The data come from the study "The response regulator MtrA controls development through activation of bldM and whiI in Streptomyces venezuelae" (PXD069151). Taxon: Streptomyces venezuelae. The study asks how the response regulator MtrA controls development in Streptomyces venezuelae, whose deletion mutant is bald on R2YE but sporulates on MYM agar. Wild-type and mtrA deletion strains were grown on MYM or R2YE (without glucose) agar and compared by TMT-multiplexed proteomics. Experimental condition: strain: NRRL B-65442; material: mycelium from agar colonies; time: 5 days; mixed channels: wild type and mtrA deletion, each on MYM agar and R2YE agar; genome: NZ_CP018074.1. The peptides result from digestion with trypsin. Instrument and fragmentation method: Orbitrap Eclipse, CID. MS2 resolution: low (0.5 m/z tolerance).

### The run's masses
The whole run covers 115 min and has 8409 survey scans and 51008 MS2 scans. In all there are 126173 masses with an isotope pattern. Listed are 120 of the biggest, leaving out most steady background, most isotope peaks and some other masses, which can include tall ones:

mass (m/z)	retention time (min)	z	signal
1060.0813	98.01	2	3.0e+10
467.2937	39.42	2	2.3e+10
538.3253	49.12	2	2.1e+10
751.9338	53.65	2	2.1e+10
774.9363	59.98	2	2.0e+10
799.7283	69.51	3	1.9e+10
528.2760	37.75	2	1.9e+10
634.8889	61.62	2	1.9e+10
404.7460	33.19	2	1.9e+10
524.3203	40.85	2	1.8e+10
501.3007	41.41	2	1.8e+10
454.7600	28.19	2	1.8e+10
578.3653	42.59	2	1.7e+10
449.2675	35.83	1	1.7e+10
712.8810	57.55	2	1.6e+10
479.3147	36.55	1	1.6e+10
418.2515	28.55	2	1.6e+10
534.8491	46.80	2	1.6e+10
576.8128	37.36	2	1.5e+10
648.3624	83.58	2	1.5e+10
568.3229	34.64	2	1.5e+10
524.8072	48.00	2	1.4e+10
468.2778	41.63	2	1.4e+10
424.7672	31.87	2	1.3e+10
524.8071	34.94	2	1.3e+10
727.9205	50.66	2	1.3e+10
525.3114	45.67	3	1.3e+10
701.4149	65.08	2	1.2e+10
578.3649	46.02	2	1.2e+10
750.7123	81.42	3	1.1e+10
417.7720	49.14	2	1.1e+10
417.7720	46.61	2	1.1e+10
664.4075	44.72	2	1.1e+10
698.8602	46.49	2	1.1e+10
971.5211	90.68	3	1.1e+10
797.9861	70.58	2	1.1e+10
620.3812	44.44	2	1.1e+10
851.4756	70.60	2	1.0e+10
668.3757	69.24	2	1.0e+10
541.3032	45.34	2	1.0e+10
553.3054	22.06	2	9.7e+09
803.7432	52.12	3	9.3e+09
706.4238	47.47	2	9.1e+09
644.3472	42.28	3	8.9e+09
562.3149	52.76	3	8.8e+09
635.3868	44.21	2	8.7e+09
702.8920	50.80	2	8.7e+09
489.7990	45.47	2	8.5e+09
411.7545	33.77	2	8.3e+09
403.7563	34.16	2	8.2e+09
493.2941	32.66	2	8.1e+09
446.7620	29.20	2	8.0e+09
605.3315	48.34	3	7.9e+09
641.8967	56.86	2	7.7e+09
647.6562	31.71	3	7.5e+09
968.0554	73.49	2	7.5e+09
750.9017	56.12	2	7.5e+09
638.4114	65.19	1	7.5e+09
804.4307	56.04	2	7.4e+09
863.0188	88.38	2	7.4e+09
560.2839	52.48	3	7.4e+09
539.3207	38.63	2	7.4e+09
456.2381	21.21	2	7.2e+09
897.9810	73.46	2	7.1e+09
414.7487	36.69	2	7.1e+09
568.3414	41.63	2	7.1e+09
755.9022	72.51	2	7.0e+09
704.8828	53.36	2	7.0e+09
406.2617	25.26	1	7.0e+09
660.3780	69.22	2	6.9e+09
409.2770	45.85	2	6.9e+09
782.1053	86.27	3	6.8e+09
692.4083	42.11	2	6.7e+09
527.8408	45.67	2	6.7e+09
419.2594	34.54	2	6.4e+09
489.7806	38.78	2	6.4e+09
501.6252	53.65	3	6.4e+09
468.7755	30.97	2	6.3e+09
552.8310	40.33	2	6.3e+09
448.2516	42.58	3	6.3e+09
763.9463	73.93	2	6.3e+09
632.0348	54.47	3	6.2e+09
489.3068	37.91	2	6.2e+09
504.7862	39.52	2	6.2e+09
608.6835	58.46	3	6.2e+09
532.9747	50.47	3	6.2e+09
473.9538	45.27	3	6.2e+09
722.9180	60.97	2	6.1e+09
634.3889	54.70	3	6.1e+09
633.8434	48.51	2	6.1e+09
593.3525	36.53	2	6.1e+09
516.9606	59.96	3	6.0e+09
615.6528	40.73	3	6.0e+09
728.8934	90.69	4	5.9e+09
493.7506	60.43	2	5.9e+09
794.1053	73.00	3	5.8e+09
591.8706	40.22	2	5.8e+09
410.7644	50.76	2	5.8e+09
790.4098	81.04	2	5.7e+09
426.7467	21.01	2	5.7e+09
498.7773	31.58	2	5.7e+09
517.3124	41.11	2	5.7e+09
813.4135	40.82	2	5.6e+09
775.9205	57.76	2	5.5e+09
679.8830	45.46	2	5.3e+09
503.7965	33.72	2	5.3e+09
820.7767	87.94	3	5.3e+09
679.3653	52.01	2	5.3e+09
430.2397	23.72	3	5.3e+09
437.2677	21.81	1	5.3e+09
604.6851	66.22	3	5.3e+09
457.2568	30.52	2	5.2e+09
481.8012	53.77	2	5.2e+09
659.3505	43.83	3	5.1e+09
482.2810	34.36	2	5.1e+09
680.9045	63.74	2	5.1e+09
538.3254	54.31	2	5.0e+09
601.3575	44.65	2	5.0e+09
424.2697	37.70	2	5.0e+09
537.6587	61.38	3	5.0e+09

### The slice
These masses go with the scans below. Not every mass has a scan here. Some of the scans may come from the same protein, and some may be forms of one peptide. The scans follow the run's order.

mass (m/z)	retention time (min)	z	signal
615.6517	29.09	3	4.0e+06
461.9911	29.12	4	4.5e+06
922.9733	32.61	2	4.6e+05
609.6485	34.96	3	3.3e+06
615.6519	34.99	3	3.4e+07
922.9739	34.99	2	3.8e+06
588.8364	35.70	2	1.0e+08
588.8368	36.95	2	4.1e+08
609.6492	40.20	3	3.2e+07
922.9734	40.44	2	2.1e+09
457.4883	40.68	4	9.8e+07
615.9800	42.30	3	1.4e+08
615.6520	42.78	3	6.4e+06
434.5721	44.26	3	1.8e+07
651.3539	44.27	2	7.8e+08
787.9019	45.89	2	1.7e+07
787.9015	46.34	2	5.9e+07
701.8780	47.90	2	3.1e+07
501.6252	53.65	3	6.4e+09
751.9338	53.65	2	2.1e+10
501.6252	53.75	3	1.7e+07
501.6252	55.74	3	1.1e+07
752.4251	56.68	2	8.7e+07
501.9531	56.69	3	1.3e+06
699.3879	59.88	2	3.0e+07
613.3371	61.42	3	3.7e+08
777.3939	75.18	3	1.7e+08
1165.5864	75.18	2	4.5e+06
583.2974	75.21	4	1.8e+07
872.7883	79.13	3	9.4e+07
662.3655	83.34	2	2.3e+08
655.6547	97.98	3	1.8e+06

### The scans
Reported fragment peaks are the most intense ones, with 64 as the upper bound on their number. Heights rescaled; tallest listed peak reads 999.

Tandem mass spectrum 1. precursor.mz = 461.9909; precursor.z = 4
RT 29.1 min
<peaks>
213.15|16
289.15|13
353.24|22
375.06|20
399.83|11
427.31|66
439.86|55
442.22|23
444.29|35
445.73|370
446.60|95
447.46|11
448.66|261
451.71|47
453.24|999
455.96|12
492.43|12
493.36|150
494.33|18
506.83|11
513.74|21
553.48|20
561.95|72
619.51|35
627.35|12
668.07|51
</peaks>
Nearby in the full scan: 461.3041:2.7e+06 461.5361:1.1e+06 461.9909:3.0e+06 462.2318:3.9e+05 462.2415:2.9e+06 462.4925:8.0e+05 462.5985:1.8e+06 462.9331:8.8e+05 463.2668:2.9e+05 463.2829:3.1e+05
Ion assignments:
451.71 → y12+++
493.36 → b2 +[TMTpro]-ST
444.29 → y4-NH3
619.51 → y11-H2O++
445.73 → y12-H2O+++
494.33 → b2 M+1
Ranked matches:
1. [TMTpro]-STPDQTIVHTGDNR - 90%

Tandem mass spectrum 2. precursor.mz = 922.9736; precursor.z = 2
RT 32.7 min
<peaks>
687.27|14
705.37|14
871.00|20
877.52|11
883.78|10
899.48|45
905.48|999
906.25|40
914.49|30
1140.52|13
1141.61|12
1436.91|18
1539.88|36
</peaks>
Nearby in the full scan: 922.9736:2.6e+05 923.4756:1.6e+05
Ion assignments:
705.37 → b4
687.27 → b4-H2O
1539.88 → b12-NH3
Ranked matches:
1. [TMTpro]-STPDQTIVHTGDNR - 60%

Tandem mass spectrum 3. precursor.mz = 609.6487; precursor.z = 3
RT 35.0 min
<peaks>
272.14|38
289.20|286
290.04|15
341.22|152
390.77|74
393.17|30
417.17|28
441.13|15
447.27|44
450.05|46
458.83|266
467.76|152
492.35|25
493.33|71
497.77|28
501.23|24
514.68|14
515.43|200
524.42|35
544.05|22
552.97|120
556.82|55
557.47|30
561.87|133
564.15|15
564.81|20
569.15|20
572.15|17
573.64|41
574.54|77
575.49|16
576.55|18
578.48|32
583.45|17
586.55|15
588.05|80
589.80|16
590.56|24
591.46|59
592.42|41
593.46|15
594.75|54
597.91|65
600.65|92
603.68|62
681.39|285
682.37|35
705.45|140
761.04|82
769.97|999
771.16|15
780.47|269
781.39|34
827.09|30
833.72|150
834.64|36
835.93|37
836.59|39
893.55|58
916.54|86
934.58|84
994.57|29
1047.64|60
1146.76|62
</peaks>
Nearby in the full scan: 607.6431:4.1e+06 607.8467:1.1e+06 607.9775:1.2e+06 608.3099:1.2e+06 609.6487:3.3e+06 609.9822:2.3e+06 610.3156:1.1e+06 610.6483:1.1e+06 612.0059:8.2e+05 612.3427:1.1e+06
Ion assignments:
289.20 → y2 +NR
681.39 → y6
341.22 → y6++
780.47 → y7 +V
390.77 → y7++
893.55 → y8 +I
447.27 → y8++
994.57 → y9 +T
497.77 → y9++
561.87 → y10++ +Q
493.33 → b2 +[TMTpro]-ST
590.56 → b3 +P
705.45 → b4 +D
934.58 → b6 +QT
467.76 → b6++
1047.64 → b7 +I
524.42 → b7++
1146.76 → b8 +V
769.97 → b12++
827.09 → b13++ +N
552.97 → y10-H2O++
916.54 → b6-H2O
515.43 → b7-H2O++
761.04 → b12-H2O++
682.37 → y6 M+1
781.39 → y7 M+1
Ranked matches:
1. [TMTpro]-STPDQTIVHTGD[Dehydrated]NR - 45%
2. [TMTpro]-STPDQTIVHT[Dehydrated]GDNR - 40%
The peaks do not settle the modification site.

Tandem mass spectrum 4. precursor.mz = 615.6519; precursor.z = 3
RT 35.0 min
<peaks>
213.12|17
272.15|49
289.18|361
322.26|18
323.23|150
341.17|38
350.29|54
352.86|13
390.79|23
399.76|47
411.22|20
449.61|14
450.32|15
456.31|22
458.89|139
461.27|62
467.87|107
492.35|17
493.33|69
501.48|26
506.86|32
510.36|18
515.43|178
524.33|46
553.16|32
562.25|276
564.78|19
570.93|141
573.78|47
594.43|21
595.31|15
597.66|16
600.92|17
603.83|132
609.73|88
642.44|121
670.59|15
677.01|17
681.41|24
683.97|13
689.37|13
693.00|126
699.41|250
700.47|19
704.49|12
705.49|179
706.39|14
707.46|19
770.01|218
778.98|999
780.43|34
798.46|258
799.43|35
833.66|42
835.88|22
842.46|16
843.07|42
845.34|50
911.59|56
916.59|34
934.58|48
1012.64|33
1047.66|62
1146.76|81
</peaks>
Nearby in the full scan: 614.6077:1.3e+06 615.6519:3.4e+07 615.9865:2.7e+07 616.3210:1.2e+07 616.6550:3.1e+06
Ion assignments:
289.18 → y2 +NR
461.27 → y4 +GD
562.25 → y5 +T
699.41 → y6 +H
350.29 → y6++
798.46 → y7 +V
399.76 → y7++
911.59 → y8 +I
456.31 → y8++
1012.64 → y9 +T
506.86 → y9++
570.93 → y10++ +Q
493.33 → b2 +[TMTpro]-ST
705.49 → b4 +PD
833.66 → b5 +Q
934.58 → b6 +T
467.87 → b6++
1047.66 → b7 +I
524.33 → b7++
1146.76 → b8 +V
642.44 → b9++ +H
693.00 → b10++ +T
778.98 → b12++ +GD
272.15 → y2-NH3
681.41 → y6-H2O
780.43 → y7-H2O
390.79 → y7-H2O++
916.59 → b6-H2O
515.43 → b7-H2O++
770.01 → b12-H2O++
609.73 → precursor-H2O+++
700.47 → y6 M+1
706.39 → b4 M+1
799.43 → y7 M+1
Ranked matches:
1. [TMTpro]-STPDQTIVHTGDNR - 99%

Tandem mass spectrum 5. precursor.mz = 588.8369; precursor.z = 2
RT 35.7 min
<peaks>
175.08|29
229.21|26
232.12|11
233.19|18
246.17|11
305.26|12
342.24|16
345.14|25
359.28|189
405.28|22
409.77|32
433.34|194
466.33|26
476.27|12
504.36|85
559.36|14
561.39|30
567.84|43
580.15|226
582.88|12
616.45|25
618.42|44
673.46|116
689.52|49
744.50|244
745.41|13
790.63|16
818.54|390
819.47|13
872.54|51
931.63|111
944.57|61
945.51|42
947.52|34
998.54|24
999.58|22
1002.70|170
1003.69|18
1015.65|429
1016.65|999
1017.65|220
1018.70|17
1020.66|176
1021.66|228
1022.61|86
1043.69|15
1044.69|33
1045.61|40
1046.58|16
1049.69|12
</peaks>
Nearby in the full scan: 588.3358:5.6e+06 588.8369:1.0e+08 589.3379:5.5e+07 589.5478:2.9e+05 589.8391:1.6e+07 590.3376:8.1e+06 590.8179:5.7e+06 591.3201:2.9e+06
Ion assignments:
175.08 → y1 +R
359.28 → y3 +LA
616.45 → y6 +GAE
673.46 → y7 +G
744.50 → y8 +A
433.34 → b1 +[TMTpro]-Q
504.36 → b2 +A
561.39 → b3 +G
618.42 → b4 +G
689.52 → b5 +A
818.54 → b6 +E
931.63 → b7 +L
1002.70 → b8 +A
229.21 → y2-NH3
405.28 → a1
580.15 → precursor-H2O++
745.41 → y8 M+1
819.47 → b6 M+1
1003.69 → b8 M+1
Ranked matches:
1. [TMTpro]-QAGGAELAR - 70%
2. [TMTpro]-QAGGAEIAR - 30%
The sequence fits with Ile and with Leu.

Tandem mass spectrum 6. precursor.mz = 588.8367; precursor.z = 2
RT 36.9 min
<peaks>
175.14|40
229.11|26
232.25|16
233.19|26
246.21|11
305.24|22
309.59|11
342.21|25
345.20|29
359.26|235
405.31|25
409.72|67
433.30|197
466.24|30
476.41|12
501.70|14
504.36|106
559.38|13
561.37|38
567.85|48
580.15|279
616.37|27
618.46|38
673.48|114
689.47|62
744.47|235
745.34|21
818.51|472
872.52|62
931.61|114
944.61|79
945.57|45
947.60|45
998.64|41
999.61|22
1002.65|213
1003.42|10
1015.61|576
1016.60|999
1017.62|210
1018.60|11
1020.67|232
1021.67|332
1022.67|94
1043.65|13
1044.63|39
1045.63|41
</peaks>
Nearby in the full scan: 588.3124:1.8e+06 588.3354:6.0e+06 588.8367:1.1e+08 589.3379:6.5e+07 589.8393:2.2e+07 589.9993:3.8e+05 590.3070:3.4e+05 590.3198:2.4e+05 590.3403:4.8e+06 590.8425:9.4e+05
Ion assignments:
175.14 → y1 +R
246.21 → y2 +A
359.26 → y3 +L
616.37 → y6 +GAE
673.48 → y7 +G
744.47 → y8 +A
433.30 → b1 +[TMTpro]-Q
504.36 → b2 +A
561.37 → b3 +G
618.46 → b4 +G
689.47 → b5 +A
818.51 → b6 +E
931.61 → b7 +L
1002.65 → b8 +A
229.11 → y2-NH3
342.21 → y3-NH3
405.31 → a1
476.41 → a2
580.15 → precursor-H2O++
745.34 → y8 M+1
Ranked matches:
1. [TMTpro]-QAGGAELAR - 70%
2. [TMTpro]-QAGGAEIAR - 30%
The sequence fits with Ile and with Leu.

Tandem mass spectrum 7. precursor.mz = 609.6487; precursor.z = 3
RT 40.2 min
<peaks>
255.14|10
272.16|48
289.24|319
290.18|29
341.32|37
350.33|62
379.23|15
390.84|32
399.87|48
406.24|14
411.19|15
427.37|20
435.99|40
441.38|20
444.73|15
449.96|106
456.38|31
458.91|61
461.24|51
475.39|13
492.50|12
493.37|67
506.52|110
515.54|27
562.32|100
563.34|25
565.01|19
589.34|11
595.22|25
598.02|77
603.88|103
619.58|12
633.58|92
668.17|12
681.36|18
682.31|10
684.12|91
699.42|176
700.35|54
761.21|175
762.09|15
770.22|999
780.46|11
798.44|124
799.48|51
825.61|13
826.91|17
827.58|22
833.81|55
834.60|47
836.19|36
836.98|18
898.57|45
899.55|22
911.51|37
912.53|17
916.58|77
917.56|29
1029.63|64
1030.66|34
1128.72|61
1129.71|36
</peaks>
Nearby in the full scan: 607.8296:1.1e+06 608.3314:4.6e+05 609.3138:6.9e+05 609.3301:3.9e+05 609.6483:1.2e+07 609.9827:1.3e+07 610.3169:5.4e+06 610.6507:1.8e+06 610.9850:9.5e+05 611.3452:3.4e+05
Ion assignments:
289.24 → y2 +NR
461.24 → y4 +GD
562.32 → y5 +T
699.42 → y6 +H
350.33 → y6++
798.44 → y7 +V
399.87 → y7++
911.51 → y8 +I
456.38 → y8++
493.37 → b2 +[TMTpro]-ST
916.58 → b6
1029.63 → b7 +I
515.54 → b7++
1128.72 → b8 +V
633.58 → b9++ +H
684.12 → b10++ +T
770.22 → b12++ +GD
272.16 → y2-NH3
390.84 → y7-H2O++
898.57 → b6-H2O
506.52 → b7-H2O++
761.21 → b12-H2O++
603.88 → precursor-H2O+++
563.34 → y5 M+1
700.35 → y6 M+1
799.48 → y7 M+1
912.53 → y8 M+1
917.56 → b6 M+1
1030.66 → b7 M+1
1129.71 → b8 M+1
Ranked matches:
1. [TMTpro]-STPDQT[Dehydrated]IVHTGDNR - 40%
2. [TMTpro]-STPD[Dehydrated]QTIVHTGDNR - 40%
The peaks do not settle the modification site.

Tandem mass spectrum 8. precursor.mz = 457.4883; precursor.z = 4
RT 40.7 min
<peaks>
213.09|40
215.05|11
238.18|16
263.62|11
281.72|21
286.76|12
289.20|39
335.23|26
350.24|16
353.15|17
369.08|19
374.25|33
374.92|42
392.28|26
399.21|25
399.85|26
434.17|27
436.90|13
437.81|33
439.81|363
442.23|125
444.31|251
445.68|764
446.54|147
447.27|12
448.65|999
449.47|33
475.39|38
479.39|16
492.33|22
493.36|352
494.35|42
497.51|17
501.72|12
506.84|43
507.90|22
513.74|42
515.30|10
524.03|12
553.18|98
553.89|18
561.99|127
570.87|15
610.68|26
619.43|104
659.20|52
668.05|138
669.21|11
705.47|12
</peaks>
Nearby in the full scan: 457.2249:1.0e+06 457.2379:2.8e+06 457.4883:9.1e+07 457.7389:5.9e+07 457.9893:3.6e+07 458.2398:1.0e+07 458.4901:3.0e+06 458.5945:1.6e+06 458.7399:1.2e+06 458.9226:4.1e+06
Ion assignments:
289.20 → y2 +NR
281.72 → y5++ +TGD
399.85 → y7++ +VH
561.99 → y10++ +QT[Dehydrated]I
619.43 → y11++ +D
668.05 → y12++ +P
445.68 → y12+++
392.28 → b1 +[TMTpro]-S
493.36 → b2 +T
444.31 → y4-NH3
475.39 → b2-H2O
553.18 → y10-H2O++ or y10-NH3++
494.35 → b2 M+1
Ranked matches:
1. [TMTpro]-STPDQT[Dehydrated]IVHTGDNR - 40%
2. [TMTpro]-STPD[Dehydrated]QTIVHTGDNR - 20%
3. [TMTpro]-ST[Dehydrated]PDQTIVHTGDNR - 10%
4. [TMTpro]-S[Dehydrated]TPDQTIVHTGDNR - 10%
The peaks do not settle the modification site.

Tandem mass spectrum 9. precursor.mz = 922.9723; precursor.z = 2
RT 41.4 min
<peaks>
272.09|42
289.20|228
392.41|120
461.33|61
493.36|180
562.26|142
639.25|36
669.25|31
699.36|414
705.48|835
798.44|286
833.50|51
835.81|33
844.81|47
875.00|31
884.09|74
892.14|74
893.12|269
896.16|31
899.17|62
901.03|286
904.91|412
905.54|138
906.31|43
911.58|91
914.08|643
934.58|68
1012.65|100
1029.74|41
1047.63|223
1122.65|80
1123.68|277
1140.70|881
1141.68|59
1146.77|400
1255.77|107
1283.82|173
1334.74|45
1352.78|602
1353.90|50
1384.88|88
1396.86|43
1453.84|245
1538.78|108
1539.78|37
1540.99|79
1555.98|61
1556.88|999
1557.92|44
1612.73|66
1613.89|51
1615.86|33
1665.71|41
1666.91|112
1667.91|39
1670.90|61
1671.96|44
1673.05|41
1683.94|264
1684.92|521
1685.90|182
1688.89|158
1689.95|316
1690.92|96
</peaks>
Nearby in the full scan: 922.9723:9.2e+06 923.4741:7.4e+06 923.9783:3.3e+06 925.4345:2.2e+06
The same neutral mass as scan 4, in a different charge state, but 6 min later. The peaks in common include scan 4's b8, y2, y4, y5, y6, y7, y8 and y9.
Ion assignments:
289.20 → y2 +NR
461.33 → y4 +GD
562.26 → y5 +T
699.36 → y6 +H
798.44 → y7 +V
911.58 → y8 +I
1012.65 → y9 +T
1140.70 → y10 +Q
1255.77 → y11 +D
1352.78 → y12 +P
1453.84 → y13 +T
392.41 → b1 +[TMTpro]-S
493.36 → b2 +T
705.48 → b4 +PD
833.50 → b5 +Q
934.58 → b6 +T
1047.63 → b7 +I
1146.77 → b8 +V
1283.82 → b9 +H
1384.88 → b10 +T
1556.88 → b12 +GD
1670.90 → b13 +N
1122.65 → y10-H2O
1123.68 → y10-NH3
1334.74 → y12-H2O
1029.74 → b7-H2O
1538.78 → b12-H2O
914.08 → precursor-H2O++
1141.68 → y10 M+1
1353.90 → y12 M+1
1557.92 → b12 M+1
1671.96 → b13 M+1
Ranked matches:
1. [TMTpro]-STPDQTIVHTGDNR - 99%

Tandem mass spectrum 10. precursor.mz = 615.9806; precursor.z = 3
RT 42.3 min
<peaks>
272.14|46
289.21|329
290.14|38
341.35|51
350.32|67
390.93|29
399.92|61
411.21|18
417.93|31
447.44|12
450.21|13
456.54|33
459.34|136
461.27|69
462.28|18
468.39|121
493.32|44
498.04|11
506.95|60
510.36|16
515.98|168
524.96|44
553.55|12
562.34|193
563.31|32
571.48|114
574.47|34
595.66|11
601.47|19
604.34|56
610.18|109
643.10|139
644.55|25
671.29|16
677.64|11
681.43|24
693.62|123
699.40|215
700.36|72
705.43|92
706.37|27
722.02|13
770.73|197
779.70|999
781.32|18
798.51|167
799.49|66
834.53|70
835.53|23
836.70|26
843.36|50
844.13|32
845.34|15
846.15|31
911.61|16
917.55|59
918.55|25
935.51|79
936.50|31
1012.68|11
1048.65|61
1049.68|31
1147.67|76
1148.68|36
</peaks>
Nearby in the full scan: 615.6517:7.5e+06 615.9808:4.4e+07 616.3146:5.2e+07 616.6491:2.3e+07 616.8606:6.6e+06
Compared with scan 4, the neutral mass is about 0.99 Da heavier. The peaks in common include that scan's y5, y6, y6++, y7, y7++, y8, y8++ and y9++.
Ion assignments:
289.21 → y2 +NR
461.27 → y4 +GD
562.34 → y5 +T
699.40 → y6 +H
350.32 → y6++
798.51 → y7 +V
399.92 → y7++
911.61 → y8 +I
456.54 → y8++
506.95 → y9++ +T
571.48 → y10++ +Q[Deamidated]
493.32 → b2 +[TMTpro]-ST
705.43 → b4 +PD
834.53 → b5 +Q[Deamidated]
935.51 → b6 +T
468.39 → b6++
1048.65 → b7 +I
524.96 → b7++
1147.67 → b8 +V
574.47 → b8++
643.10 → b9++ +H
693.62 → b10++ +T
779.70 → b12++ +GD
836.70 → b13++ +N
681.43 → y6-H2O
917.55 → b6-H2O
515.98 → b7-H2O++
770.73 → b12-H2O++
610.18 → precursor-H2O+++
462.28 → y4 M+1
563.31 → y5 M+1
700.36 → y6 M+1
706.37 → b4 M+1
799.49 → y7 M+1
835.53 → b5 M+1
936.50 → b6 M+1
1049.68 → b7 M+1
1148.68 → b8 M+1
Ranked matches:
1. [TMTpro]-STPDQ[Deamidated]TIVHTGDNR - 98%

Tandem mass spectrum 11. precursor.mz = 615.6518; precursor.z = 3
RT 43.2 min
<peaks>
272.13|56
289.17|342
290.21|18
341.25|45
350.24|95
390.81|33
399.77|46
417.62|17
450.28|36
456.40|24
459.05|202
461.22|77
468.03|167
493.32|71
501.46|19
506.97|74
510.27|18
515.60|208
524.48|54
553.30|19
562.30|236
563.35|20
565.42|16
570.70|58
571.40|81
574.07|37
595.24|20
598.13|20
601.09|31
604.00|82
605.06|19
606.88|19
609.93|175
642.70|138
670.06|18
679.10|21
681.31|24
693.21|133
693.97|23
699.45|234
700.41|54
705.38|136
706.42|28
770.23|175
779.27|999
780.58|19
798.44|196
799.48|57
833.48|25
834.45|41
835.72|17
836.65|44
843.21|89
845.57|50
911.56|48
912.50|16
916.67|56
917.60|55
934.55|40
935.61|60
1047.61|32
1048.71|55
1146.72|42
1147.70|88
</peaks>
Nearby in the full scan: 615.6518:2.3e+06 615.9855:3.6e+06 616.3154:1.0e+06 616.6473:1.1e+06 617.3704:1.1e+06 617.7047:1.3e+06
Same precursor as scan 4, but 8 min later. The peaks in common include that scan's y5, y6, y6++, y7, y7++, y8, y8++ and y9++.
Ion assignments:
289.17 → y2 +NR
461.22 → y4 +GD
562.30 → y5 +T
699.45 → y6 +H
350.24 → y6++
798.44 → y7 +V
399.77 → y7++
911.56 → y8 +I
456.40 → y8++
506.97 → y9++ +T
493.32 → b2 +[TMTpro]-ST
705.38 → b4 +PD
833.48 → b5 +Q
934.55 → b6 +T
468.03 → b6++
1047.61 → b7 +I
524.48 → b7++
1146.72 → b8 +V
574.07 → b8++
642.70 → b9++ +H
693.21 → b10++ +T
779.27 → b12++ +GD
272.13 → y2-NH3
681.31 → y6-H2O
390.81 → y7-H2O++
770.23 → b12-H2O++ or b12-NH3++
609.93 → precursor-H2O+++
563.35 → y5 M+1
700.41 → y6 M+1
706.42 → b4 M+1
799.48 → y7 M+1
912.50 → y8 M+1
Ranked matches:
1. [TMTpro]-STPDQTIVHTGDNR - 99%

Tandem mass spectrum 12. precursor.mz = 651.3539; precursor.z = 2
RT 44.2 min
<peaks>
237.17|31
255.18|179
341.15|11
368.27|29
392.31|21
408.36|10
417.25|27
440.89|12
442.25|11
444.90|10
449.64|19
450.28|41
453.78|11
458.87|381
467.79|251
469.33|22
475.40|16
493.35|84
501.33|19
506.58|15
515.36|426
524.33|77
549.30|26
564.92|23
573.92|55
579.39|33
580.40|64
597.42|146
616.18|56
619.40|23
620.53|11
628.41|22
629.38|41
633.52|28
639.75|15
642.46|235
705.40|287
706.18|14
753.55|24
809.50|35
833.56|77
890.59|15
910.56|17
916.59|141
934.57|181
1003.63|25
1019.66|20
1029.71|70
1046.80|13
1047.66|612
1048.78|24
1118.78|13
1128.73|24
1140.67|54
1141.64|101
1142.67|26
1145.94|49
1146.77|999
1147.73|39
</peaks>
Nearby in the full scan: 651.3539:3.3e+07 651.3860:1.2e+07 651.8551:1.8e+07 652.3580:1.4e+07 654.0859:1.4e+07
Relative to scan 9, this peptide measures about 543.24 Da lighter. The peaks in common include that scan's b1, b2, b4, b5, b6, b7 and b8. Shifted by that mass: scan 9's y7 to 255.18 (y2 here), y8 to 368.27 (y3 here), y9 to 469.33 (y4 here), y10 to 597.42 (y5 here), y12 to 809.50 (y7 here).
Ion assignments:
255.18 → y2 +VH
368.27 → y3 +I
469.33 → y4 +T
597.42 → y5 +Q
809.50 → y7 +PD
392.31 → b1 +[TMTpro]-S
493.35 → b2 +T
705.40 → b4 +PD
833.56 → b5 +Q
934.57 → b6 +T
1047.66 → b7 +I
1146.77 → b8 +V
237.17 → y2-H2O
579.39 → y5-H2O
580.40 → y5-NH3
475.40 → b2-H2O
916.59 → b6-H2O
1029.71 → b7-H2O
1128.73 → b8-H2O
1019.66 → a7
642.46 → precursor-H2O++
1048.78 → b7 M+1
1147.73 → b8 M+1
Ranked matches:
1. [TMTpro]-STPDQTIVH - 99%

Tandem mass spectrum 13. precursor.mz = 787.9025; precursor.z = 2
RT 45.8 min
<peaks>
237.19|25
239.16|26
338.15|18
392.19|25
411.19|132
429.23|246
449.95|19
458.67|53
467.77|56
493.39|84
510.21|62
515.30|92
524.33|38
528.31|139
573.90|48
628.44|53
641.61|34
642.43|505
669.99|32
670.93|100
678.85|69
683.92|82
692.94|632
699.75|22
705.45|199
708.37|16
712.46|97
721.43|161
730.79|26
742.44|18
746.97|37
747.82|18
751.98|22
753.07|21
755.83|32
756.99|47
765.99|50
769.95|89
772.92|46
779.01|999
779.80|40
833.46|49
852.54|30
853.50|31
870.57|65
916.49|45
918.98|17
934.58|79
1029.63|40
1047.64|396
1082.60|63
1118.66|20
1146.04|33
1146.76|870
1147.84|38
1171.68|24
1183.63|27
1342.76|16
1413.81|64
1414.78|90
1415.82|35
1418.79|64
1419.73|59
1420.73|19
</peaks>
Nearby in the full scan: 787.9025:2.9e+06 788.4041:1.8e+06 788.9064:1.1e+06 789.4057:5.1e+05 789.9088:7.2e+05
Compared with scan 9, this peptide measures about 270.14 Da lighter. Shared peaks include scan 9's b1, b2, b4, b5, b6, b7 and b8. Moved by the same mass: scan 9's y6 to 429.23 (y4 here), y7 to 528.31 (y5 here), y9 to 742.44 (y7 here), y10 to 870.57 (y8 here), y12 to 1082.60 (y10 here).
Ion assignments:
429.23 → y4
528.31 → y5 +V
742.44 → y7 +TI
870.57 → y8 +Q
1082.60 → y10 +PD
1183.63 → y11 +T
392.19 → b1 +[TMTpro]-S
493.39 → b2 +T
705.45 → b4 +PD
833.46 → b5 +Q
934.58 → b6 +T
1047.64 → b7 +I
1146.76 → b8 +V
642.43 → b9++ +H
692.94 → b10++ +T
721.43 → b11++ +G
411.19 → y4-H2O
510.21 → y5-H2O
852.54 → y8-H2O
853.50 → y8-NH3
916.49 → b6-H2O
1029.63 → b7-H2O
683.92 → b10-H2O++
712.46 → b11-H2O++
1413.81 → a11
779.01 → precursor-H2O++
1147.84 → b8 M+1
Ranked matches:
1. [TMTpro]-STPDQTIVHTGD - 99%

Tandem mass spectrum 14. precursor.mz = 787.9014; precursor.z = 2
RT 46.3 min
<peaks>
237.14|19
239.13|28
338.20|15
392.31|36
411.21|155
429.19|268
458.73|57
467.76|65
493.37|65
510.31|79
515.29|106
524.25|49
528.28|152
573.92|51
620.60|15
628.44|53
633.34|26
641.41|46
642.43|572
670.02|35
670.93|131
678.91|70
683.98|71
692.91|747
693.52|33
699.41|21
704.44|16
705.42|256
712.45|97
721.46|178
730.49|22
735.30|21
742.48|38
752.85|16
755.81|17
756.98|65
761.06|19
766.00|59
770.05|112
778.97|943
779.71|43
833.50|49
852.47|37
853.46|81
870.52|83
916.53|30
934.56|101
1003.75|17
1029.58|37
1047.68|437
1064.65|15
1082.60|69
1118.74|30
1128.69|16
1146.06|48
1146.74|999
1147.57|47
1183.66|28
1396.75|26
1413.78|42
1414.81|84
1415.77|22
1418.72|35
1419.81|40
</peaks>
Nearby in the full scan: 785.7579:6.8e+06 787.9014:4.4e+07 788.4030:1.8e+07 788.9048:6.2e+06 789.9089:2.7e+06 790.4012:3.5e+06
The same precursor as scan 13. The peaks in common include scan 13's b10++, b11++, y4, y5, y7, y8, y10 and y11.
Ion assignments:
429.19 → y4
528.28 → y5 +V
641.41 → y6 +I
742.48 → y7 +T
870.52 → y8 +Q
1082.60 → y10 +PD
1183.66 → y11 +T
392.31 → b1 +[TMTpro]-S
493.37 → b2 +T
705.42 → b4 +PD
833.50 → b5 +Q
934.56 → b6 +T
1047.68 → b7 +I
1146.74 → b8 +V
642.43 → b9++ +H
692.91 → b10++ +T
721.46 → b11++ +G
411.21 → y4-H2O
510.31 → y5-H2O
852.47 → y8-H2O
853.46 → y8-NH3
1064.65 → y10-H2O
916.53 → b6-H2O
1029.58 → b7-H2O
1128.69 → b8-H2O
712.45 → b11-H2O++
1118.74 → a8
1413.78 → a11
778.97 → precursor-H2O++
1147.57 → b8 M+1
Ranked matches:
1. [TMTpro]-STPDQTIVHTGD - 99%

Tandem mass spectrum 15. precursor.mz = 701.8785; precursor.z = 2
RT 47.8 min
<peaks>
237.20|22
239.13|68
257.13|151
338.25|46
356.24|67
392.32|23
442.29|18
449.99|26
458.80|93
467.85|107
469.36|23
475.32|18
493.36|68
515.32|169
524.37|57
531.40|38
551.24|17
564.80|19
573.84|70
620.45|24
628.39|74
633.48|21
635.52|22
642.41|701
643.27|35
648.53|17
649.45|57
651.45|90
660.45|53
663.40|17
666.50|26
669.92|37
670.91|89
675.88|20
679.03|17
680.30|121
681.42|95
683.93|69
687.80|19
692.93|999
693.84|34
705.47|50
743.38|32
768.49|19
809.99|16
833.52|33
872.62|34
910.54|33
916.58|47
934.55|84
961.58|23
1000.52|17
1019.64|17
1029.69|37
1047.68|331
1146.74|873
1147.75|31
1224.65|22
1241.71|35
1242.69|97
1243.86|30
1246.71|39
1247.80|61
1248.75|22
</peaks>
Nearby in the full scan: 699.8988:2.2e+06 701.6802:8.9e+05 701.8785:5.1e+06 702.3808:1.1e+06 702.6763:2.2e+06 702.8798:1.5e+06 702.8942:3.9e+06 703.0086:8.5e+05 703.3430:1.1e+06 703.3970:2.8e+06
Against scan 12, this peptide measures about 101.05 Da heavier. Shared peaks include that scan's b1, b2, b4, b5, b6, b7 and b8. Shifted by that mass: that scan's y2 to 356.24 (y3 here), y3 to 469.36 (y4 here), y7 to 910.54 (y8 here).
Ion assignments:
257.13 → y2 +HT
356.24 → y3 +V
469.36 → y4 +I
910.54 → y8
392.32 → b1 +[TMTpro]-S
493.36 → b2 +T
705.47 → b4 +PD
833.52 → b5 +Q
934.55 → b6 +T
1047.68 → b7 +I
1146.74 → b8 +V
642.41 → b9++ +H
239.13 → y2-H2O
338.25 → y3-H2O
475.32 → b2-H2O
916.58 → b6-H2O
1029.69 → b7-H2O
692.93 → precursor-H2O++
1147.75 → b8 M+1
Ranked matches:
1. [TMTpro]-STPDQTIVHT - 99%

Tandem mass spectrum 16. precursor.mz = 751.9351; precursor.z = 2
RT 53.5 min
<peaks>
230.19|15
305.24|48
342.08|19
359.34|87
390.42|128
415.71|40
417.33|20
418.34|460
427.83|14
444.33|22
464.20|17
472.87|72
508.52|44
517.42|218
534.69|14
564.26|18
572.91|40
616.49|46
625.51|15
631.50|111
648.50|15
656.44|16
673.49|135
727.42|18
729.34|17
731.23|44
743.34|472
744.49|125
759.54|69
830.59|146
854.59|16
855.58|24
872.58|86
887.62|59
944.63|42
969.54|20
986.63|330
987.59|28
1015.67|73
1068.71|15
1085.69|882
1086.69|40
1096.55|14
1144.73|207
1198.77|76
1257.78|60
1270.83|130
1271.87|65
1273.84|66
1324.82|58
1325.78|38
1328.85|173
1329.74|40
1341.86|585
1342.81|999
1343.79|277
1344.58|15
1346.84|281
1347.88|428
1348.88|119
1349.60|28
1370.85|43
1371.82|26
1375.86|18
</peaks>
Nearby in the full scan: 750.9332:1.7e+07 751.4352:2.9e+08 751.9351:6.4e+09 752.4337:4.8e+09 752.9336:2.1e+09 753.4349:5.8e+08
Ion assignments:
359.34 → y3 +LAR
616.49 → y6 +GAE
673.49 → y7 +G
744.49 → y8 +A
872.58 → y9 +Q
986.63 → y10 +N
1085.69 → y11 +V
418.34 → b1 +[TMTpro]-I
517.42 → b2 +V
631.50 → b3 +N
759.54 → b4 +Q
830.59 → b5 +A
887.62 → b6 +G
944.63 → b7 +G
1015.67 → b8 +A
1144.73 → b9 +E
1257.78 → b10 +L
1328.85 → b11 +A
854.59 → y9-H2O
855.58 → y9-NH3
969.54 → y10-NH3
390.42 → a1
743.34 → precursor-H2O++
987.59 → y10 M+1
1086.69 → y11 M+1
1329.74 → b11 M+1
Ranked matches:
1. [TMTpro]-IVNQAGGAELAR - 99%

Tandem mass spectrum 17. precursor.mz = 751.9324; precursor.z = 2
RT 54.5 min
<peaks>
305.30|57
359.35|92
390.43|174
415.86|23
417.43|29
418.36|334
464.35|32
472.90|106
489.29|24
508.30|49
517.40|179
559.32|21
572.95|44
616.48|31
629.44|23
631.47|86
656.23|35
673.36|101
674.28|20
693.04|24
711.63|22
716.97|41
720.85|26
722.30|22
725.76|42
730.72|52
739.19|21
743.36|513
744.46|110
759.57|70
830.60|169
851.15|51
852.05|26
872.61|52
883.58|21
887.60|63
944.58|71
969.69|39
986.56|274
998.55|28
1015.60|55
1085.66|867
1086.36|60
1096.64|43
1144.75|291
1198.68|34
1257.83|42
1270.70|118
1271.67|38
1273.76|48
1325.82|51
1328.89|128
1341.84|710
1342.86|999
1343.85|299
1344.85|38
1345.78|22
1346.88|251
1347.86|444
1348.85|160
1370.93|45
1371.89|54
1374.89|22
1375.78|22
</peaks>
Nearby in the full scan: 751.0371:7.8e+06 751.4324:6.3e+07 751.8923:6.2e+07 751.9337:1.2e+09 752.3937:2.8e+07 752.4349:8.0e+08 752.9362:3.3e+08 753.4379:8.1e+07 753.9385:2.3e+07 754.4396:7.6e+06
Same precursor as scan 16. The peaks in common include scan 16's b11, y3, y6, y7, y8, y9, y10 and y11.
Ion assignments:
359.35 → y3 +LAR
559.32 → y5 +AE
616.48 → y6 +G
673.36 → y7 +G
744.46 → y8 +A
872.61 → y9 +Q
986.56 → y10 +N
1085.66 → y11 +V
418.36 → b1 +[TMTpro]-I
517.40 → b2 +V
631.47 → b3 +N
759.57 → b4 +Q
830.60 → b5 +A
887.60 → b6 +G
944.58 → b7 +G
1015.60 → b8 +A
1144.75 → b9 +E
1257.83 → b10 +L
1328.89 → b11 +A
998.55 → b8-NH3
390.43 → a1
743.36 → precursor-H2O++
674.28 → y7 M+1
Ranked matches:
1. [TMTpro]-IVNQAGGAELAR - 99%

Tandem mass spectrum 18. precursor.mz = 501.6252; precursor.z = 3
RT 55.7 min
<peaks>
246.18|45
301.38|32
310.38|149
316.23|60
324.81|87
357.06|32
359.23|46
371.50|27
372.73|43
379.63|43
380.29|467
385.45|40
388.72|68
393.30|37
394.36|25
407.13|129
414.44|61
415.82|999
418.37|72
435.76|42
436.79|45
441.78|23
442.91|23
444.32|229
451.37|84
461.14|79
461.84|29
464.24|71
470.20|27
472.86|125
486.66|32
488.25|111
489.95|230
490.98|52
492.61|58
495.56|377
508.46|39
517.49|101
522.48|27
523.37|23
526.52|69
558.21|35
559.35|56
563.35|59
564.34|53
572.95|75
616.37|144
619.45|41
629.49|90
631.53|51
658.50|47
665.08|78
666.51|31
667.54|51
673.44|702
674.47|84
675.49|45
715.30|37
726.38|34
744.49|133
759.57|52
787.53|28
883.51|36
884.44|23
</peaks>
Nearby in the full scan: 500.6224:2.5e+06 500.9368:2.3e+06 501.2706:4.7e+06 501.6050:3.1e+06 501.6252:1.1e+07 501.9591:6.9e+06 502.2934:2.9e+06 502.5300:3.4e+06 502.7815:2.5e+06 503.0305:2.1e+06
Same neutral mass as scan 16, at another charge, but 2 min later. The peaks in common include that scan's b1, b2, b3, b4, y3, y6, y7 and y8.
Ion assignments:
246.18 → y2 +AR
359.23 → y3 +L
488.25 → y4 +E
559.35 → y5 +A
616.37 → y6 +G
673.44 → y7 +G
744.49 → y8 +A
372.73 → y8++
436.79 → y9++ +Q
418.37 → b1 +[TMTpro]-I
517.49 → b2 +V
631.53 → b3 +N
759.57 → b4 +Q
380.29 → b4++
415.82 → b5++ +A
444.32 → b6++ +G
472.86 → b7++ +G
629.49 → b10++ +AEL
495.56 → precursor-H2O+++
674.47 → y7 M+1
Ranked matches:
1. [TMTpro]-IVNQAGGAELAR - 99%

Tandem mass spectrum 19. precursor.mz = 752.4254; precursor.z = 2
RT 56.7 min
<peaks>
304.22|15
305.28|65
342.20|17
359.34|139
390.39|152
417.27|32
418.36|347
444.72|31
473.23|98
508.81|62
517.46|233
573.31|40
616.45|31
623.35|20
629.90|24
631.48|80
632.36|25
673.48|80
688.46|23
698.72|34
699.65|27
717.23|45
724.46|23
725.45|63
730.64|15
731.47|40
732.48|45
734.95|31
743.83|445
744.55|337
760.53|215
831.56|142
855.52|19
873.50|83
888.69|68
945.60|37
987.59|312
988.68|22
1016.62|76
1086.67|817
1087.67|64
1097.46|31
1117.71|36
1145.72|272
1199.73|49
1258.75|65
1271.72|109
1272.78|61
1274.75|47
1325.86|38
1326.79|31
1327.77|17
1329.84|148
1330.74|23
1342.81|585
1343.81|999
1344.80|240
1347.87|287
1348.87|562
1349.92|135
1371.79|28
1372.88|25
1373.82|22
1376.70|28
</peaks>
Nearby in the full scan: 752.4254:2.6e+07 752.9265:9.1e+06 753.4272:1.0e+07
Compared with scan 16, this peptide measures about 0.98 Da heavier. Shared peaks include scan 16's b1, b2, b3, y3, y6, y7 and y8.
Ion assignments:
359.34 → y3 +LAR
616.45 → y6 +GAE
673.48 → y7 +G
744.55 → y8 +A
873.50 → y9 +Q[Deamidated]
987.59 → y10 +N
1086.67 → y11 +V
418.36 → b1 +[TMTpro]-I
517.46 → b2 +V
631.48 → b3 +N
760.53 → b4 +Q[Deamidated]
831.56 → b5 +A
888.69 → b6 +G
945.60 → b7 +G
1016.62 → b8 +A
1145.72 → b9 +E
1258.75 → b10 +L
1329.84 → b11 +A
855.52 → y9-H2O
390.39 → a1
732.48 → a4
1117.71 → a9
743.83 → precursor-H2O++
632.36 → b3 M+1
1087.67 → y11 M+1
1330.74 → b11 M+1
Ranked matches:
1. [TMTpro]-IVNQ[Deamidated]AGGAELAR - 95%

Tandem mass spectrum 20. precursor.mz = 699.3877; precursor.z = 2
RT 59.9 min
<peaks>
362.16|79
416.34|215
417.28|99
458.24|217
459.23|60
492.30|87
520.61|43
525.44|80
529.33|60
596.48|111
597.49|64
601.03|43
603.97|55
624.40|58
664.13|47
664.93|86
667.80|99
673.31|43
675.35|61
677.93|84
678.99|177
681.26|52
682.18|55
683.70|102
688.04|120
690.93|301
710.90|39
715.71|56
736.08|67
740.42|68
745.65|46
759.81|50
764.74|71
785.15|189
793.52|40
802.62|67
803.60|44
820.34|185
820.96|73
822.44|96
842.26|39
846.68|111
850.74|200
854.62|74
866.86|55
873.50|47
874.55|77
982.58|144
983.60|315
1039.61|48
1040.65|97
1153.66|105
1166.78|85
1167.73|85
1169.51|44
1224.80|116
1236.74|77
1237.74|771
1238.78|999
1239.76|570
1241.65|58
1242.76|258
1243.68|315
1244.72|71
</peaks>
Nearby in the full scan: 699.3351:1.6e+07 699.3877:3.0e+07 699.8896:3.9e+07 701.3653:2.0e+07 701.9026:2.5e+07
Ion assignments:
416.34 → y4
802.62 → y8
873.50 → y9 +A
362.16 → b1 +[TMTpro]-G
525.44 → b2 +Y
596.48 → b3 +A
683.70 → b4 +S
740.42 → b5 +G
982.58 → b7 +LE
1039.61 → b8 +G
803.60 → y8 M+1
Ranked matches:
1. [TMTpro]-GYASGLEGIAR - 75%

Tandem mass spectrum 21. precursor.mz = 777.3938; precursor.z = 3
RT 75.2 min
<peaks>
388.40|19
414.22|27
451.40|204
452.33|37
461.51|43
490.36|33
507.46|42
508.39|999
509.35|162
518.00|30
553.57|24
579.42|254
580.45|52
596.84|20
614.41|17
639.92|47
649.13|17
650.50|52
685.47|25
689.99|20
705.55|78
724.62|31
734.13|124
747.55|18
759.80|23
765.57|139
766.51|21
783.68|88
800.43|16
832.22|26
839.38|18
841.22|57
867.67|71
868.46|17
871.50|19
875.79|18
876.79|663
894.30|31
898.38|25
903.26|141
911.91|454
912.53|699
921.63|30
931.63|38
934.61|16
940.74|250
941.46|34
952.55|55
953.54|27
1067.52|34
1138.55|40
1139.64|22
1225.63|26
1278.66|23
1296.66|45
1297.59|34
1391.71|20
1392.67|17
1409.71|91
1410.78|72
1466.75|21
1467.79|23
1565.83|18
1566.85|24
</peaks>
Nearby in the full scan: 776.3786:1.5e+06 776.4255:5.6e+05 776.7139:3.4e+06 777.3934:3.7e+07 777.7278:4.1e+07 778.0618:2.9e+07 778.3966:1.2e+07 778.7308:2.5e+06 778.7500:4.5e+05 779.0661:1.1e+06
Ion assignments:
451.40 → y1 +K[TMTpro]
508.39 → y2 +G
579.42 → y3 +A
650.50 → y4 +A
765.57 → y5 +D
921.63 → y7 +GV
461.51 → y7++
518.00 → y8++ +I
553.57 → y9++ +A
689.99 → y12++ +DAS
839.38 → b8
952.55 → b9 +L
1067.52 → b10 +D
1138.55 → b11 +A
1225.63 → b12 +S
1296.66 → b13 +A
1409.71 → b14 +I
705.55 → b14++
1466.75 → b15 +G
734.13 → b15++
1565.83 → b16 +V
783.68 → b16++
876.79 → b18++ +DA
911.91 → b19++ +A
940.74 → b20++ +G
490.36 → y2-H2O
1278.66 → b13-H2O
639.92 → b13-H2O++
903.26 → b19-H2O++
931.63 → b20-H2O++
452.33 → y1 M+1
509.35 → y2 M+1
580.45 → y3 M+1
766.51 → y5 M+1
953.54 → b9 M+1
1139.64 → b11 M+1
1297.59 → b13 M+1
1410.78 → b14 M+1
1467.79 → b15 M+1
Ranked matches:
1. TTTGTDFDLDASAIGVDAAGK[TMTpro] - 99%

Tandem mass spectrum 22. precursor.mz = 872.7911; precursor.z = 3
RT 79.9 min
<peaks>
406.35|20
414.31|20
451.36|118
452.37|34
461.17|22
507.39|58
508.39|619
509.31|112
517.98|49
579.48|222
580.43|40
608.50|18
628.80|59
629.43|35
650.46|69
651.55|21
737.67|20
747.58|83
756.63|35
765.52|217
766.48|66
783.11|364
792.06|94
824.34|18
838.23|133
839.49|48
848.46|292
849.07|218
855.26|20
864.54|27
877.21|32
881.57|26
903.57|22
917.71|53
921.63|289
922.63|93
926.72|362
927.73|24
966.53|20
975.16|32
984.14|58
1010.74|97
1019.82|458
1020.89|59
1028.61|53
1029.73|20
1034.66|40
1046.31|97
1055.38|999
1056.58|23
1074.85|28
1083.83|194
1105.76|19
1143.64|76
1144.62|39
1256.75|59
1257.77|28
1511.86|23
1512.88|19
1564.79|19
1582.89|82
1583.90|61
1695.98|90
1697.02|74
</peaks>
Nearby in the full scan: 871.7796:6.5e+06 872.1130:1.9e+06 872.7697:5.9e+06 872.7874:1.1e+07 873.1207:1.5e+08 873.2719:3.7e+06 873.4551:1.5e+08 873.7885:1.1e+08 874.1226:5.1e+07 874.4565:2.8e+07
Ion assignments:
451.36 → y1 +K[TMTpro]
508.39 → y2 +G
579.48 → y3 +A
650.46 → y4 +A
765.52 → y5 +D
864.54 → y6 +V
921.63 → y7 +G
1034.66 → y8 +I
517.98 → y8++
1105.76 → y9 +A
737.67 → y13++
406.35 → b1 +[TMTpro]-T
507.39 → b2 +T
608.50 → b3 +T
881.57 → b6 +GTD
1028.61 → b7 +F
1143.64 → b8 +D
1256.75 → b9 +L
1511.86 → b12 +DAS[Dehydrated]
756.63 → b12++
1582.89 → b13 +A
792.06 → b13++
1695.98 → b14 +I
848.46 → b14++
877.21 → b15++ +G
926.72 → b16++ +V
984.14 → b17++ +D
1019.82 → b18++ +A
1083.83 → b20++ +AG
903.57 → y7-H2O
1564.79 → b13-H2O
783.11 → b13-H2O++
839.49 → b14-H2O++
975.16 → b17-H2O++
1010.74 → b18-H2O++
1046.31 → b19-H2O++
747.58 → b12-H2O++ or y5-H2O
1055.38 → b19++ or y19++
452.37 → y1 M+1
509.31 → y2 M+1
651.55 → y4 M+1
922.63 → y7 M+1
1029.73 → b7 M+1
1144.62 → b8 M+1
1257.77 → b9 M+1
1512.88 → b12 M+1
1583.90 → b13 M+1
1697.02 → b14 M+1
Ranked matches:
1. [TMTpro]-TTTGTDFDLDAS[Dehydrated]AIGVDAAGK[TMTpro] - 45%
2. [TMTpro]-TTTGTDFDLD[Dehydrated]ASAIGVDAAGK[TMTpro] - 40%
The peaks do not settle the modification site.

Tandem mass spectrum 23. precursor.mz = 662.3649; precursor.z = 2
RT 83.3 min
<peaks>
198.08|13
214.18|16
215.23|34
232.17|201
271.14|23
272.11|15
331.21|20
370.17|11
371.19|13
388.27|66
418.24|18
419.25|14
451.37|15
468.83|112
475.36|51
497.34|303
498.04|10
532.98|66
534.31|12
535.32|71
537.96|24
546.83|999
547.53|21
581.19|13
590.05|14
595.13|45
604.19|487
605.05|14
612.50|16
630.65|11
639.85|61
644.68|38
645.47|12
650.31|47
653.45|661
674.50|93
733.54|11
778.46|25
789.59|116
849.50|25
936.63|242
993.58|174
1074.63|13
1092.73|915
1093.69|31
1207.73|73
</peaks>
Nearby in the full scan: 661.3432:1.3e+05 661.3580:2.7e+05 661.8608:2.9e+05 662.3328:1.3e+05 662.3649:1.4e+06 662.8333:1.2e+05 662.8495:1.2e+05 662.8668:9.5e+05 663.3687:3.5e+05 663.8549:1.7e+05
Ion assignments:
232.17 → y2 +NV
331.21 → y3 +V
388.27 → y4 +G
535.32 → y5 +F
650.31 → y6 +D
778.46 → y7 +Q
849.50 → y8 +A
475.36 → b2 +[TMTpro]-GI
674.50 → b4 +AQ
789.59 → b5 +D
936.63 → b6 +F
993.58 → b7 +G
1092.73 → b8 +V
215.23 → y2-NH3
1074.63 → b8-H2O
653.45 → precursor-H2O++
1093.69 → b8 M+1
Ranked matches:
1. [TMTpro]-GIAQDFGVNV - 99%

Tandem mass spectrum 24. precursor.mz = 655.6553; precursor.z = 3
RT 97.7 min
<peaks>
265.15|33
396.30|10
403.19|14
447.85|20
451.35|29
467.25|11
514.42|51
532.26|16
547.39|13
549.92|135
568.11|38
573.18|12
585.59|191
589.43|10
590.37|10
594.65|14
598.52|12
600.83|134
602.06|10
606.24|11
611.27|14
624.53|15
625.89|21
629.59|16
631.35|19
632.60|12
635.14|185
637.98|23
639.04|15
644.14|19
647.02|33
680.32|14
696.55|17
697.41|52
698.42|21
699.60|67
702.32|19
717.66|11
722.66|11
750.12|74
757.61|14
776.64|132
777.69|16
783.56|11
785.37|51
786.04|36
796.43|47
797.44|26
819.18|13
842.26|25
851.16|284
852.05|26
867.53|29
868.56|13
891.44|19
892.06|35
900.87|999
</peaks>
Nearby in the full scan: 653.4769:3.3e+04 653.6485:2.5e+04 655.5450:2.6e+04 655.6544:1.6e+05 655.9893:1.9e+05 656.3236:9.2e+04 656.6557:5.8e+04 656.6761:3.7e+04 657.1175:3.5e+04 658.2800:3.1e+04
Ion assignments:
265.15 → y2 +VF
697.41 → y6
796.43 → y7 +V
867.53 → y8 +A
549.92 → b7++
585.59 → b8++ +A
635.14 → b9++ +V
699.60 → b10++ +E
750.12 → b11++ +T
785.37 → b12++ +A
851.16 → b13++ +M
900.87 → b14++ +V
625.89 → b9-H2O++
776.64 → b12-H2O++
698.42 → y6 M+1
797.44 → y7 M+1
868.56 → y8 M+1
Ranked matches:
1. [TMTpro]-YDLSEDAAVETAMVF - 90%

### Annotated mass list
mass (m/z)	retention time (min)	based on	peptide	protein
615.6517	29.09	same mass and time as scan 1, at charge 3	[TMTpro]-STPDQTIVHTGDNR	TerD family protein (A0A5P2ARK5)
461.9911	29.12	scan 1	[TMTpro]-STPDQTIVHTGDNR	TerD family protein (A0A5P2ARK5)
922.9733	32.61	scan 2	[TMTpro]-STPDQTIVHTGDNR (uncertain)	TerD family protein (A0A5P2ARK5), if the peptide is right
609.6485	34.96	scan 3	[TMTpro]-STPDQTIVHTGD[Dehydrated]NR (site uncertain)	TerD family protein (A0A5P2ARK5)
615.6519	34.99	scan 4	[TMTpro]-STPDQTIVHTGDNR	TerD family protein (A0A5P2ARK5)
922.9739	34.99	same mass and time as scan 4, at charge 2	[TMTpro]-STPDQTIVHTGDNR	TerD family protein (A0A5P2ARK5)
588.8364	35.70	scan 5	[TMTpro]-QAGGAELAR (I or L uncertain)	TerD family protein (A0A5P2ARK5)
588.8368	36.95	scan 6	[TMTpro]-QAGGAELAR (I or L uncertain)	TerD family protein (A0A5P2ARK5)
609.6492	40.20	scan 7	[TMTpro]-STPDQT[Dehydrated]IVHTGDNR (only a guess)	TerD family protein (A0A5P2ARK5), if the peptide is right
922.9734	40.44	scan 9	[TMTpro]-STPDQTIVHTGDNR	TerD family protein (A0A5P2ARK5)
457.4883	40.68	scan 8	[TMTpro]-STPDQT[Dehydrated]IVHTGDNR (only a guess)	TerD family protein (A0A5P2ARK5), if the peptide is right
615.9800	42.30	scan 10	[TMTpro]-STPDQ[Deamidated]TIVHTGDNR	TerD family protein (A0A5P2ARK5)
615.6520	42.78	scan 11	[TMTpro]-STPDQTIVHTGDNR	TerD family protein (A0A5P2ARK5)
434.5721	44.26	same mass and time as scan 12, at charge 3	[TMTpro]-STPDQTIVH	TerD family protein (A0A5P2ARK5)
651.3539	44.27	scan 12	[TMTpro]-STPDQTIVH	TerD family protein (A0A5P2ARK5)
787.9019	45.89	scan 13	[TMTpro]-STPDQTIVHTGD	TerD family protein (A0A5P2ARK5)
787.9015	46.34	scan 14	[TMTpro]-STPDQTIVHTGD	TerD family protein (A0A5P2ARK5)
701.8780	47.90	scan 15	[TMTpro]-STPDQTIVHT	TerD family protein (A0A5P2ARK5)
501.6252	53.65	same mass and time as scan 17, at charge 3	[TMTpro]-IVNQAGGAELAR	TerD family protein (A0A5P2ARK5)
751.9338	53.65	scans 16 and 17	[TMTpro]-IVNQAGGAELAR	TerD family protein (A0A5P2ARK5)
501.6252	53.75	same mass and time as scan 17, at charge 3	[TMTpro]-IVNQAGGAELAR	TerD family protein (A0A5P2ARK5)
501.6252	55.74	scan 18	[TMTpro]-IVNQAGGAELAR	TerD family protein (A0A5P2ARK5)
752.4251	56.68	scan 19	[TMTpro]-IVNQ[Deamidated]AGGAELAR	TerD family protein (A0A5P2ARK5)
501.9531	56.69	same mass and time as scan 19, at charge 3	[TMTpro]-IVNQ[Deamidated]AGGAELAR	TerD family protein (A0A5P2ARK5)
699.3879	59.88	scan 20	[TMTpro]-GYASGLEGIAR (uncertain)	TerD family protein (A0A5P2ARK5), if the peptide is right
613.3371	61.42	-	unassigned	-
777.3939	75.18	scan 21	TTTGTDFDLDASAIGVDAAGK[TMTpro]	TerD family protein (A0A5P2ARK5)
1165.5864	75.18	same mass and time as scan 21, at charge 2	TTTGTDFDLDASAIGVDAAGK[TMTpro]	TerD family protein (A0A5P2ARK5)
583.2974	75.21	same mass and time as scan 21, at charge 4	TTTGTDFDLDASAIGVDAAGK[TMTpro]	TerD family protein (A0A5P2ARK5)
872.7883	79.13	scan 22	[TMTpro]-TTTGTDFDLDAS[Dehydrated]AIGVDAAGK[TMTpro] (site uncertain)	TerD family protein (A0A5P2ARK5)
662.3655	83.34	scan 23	[TMTpro]-GIAQDFGVNV	a variant or close relative of TerD family protein (A0A5P2ARK5)
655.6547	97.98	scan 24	[TMTpro]-YDLSEDAAVETAMVF	TerD family protein (A0A5P2ARK5)

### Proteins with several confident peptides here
- Scans 1, 3, 4, 5, 6, 9, 10, 11, 12, 13, 14, 15, 16, 17, 18, 19, 21, 22, 23 and 24: 9 peptides of TerD family protein (DEJ46_17835, A0A5P2ARK5) or of its close relatives. Scans 2, 7, 8 and 20 may belong here too.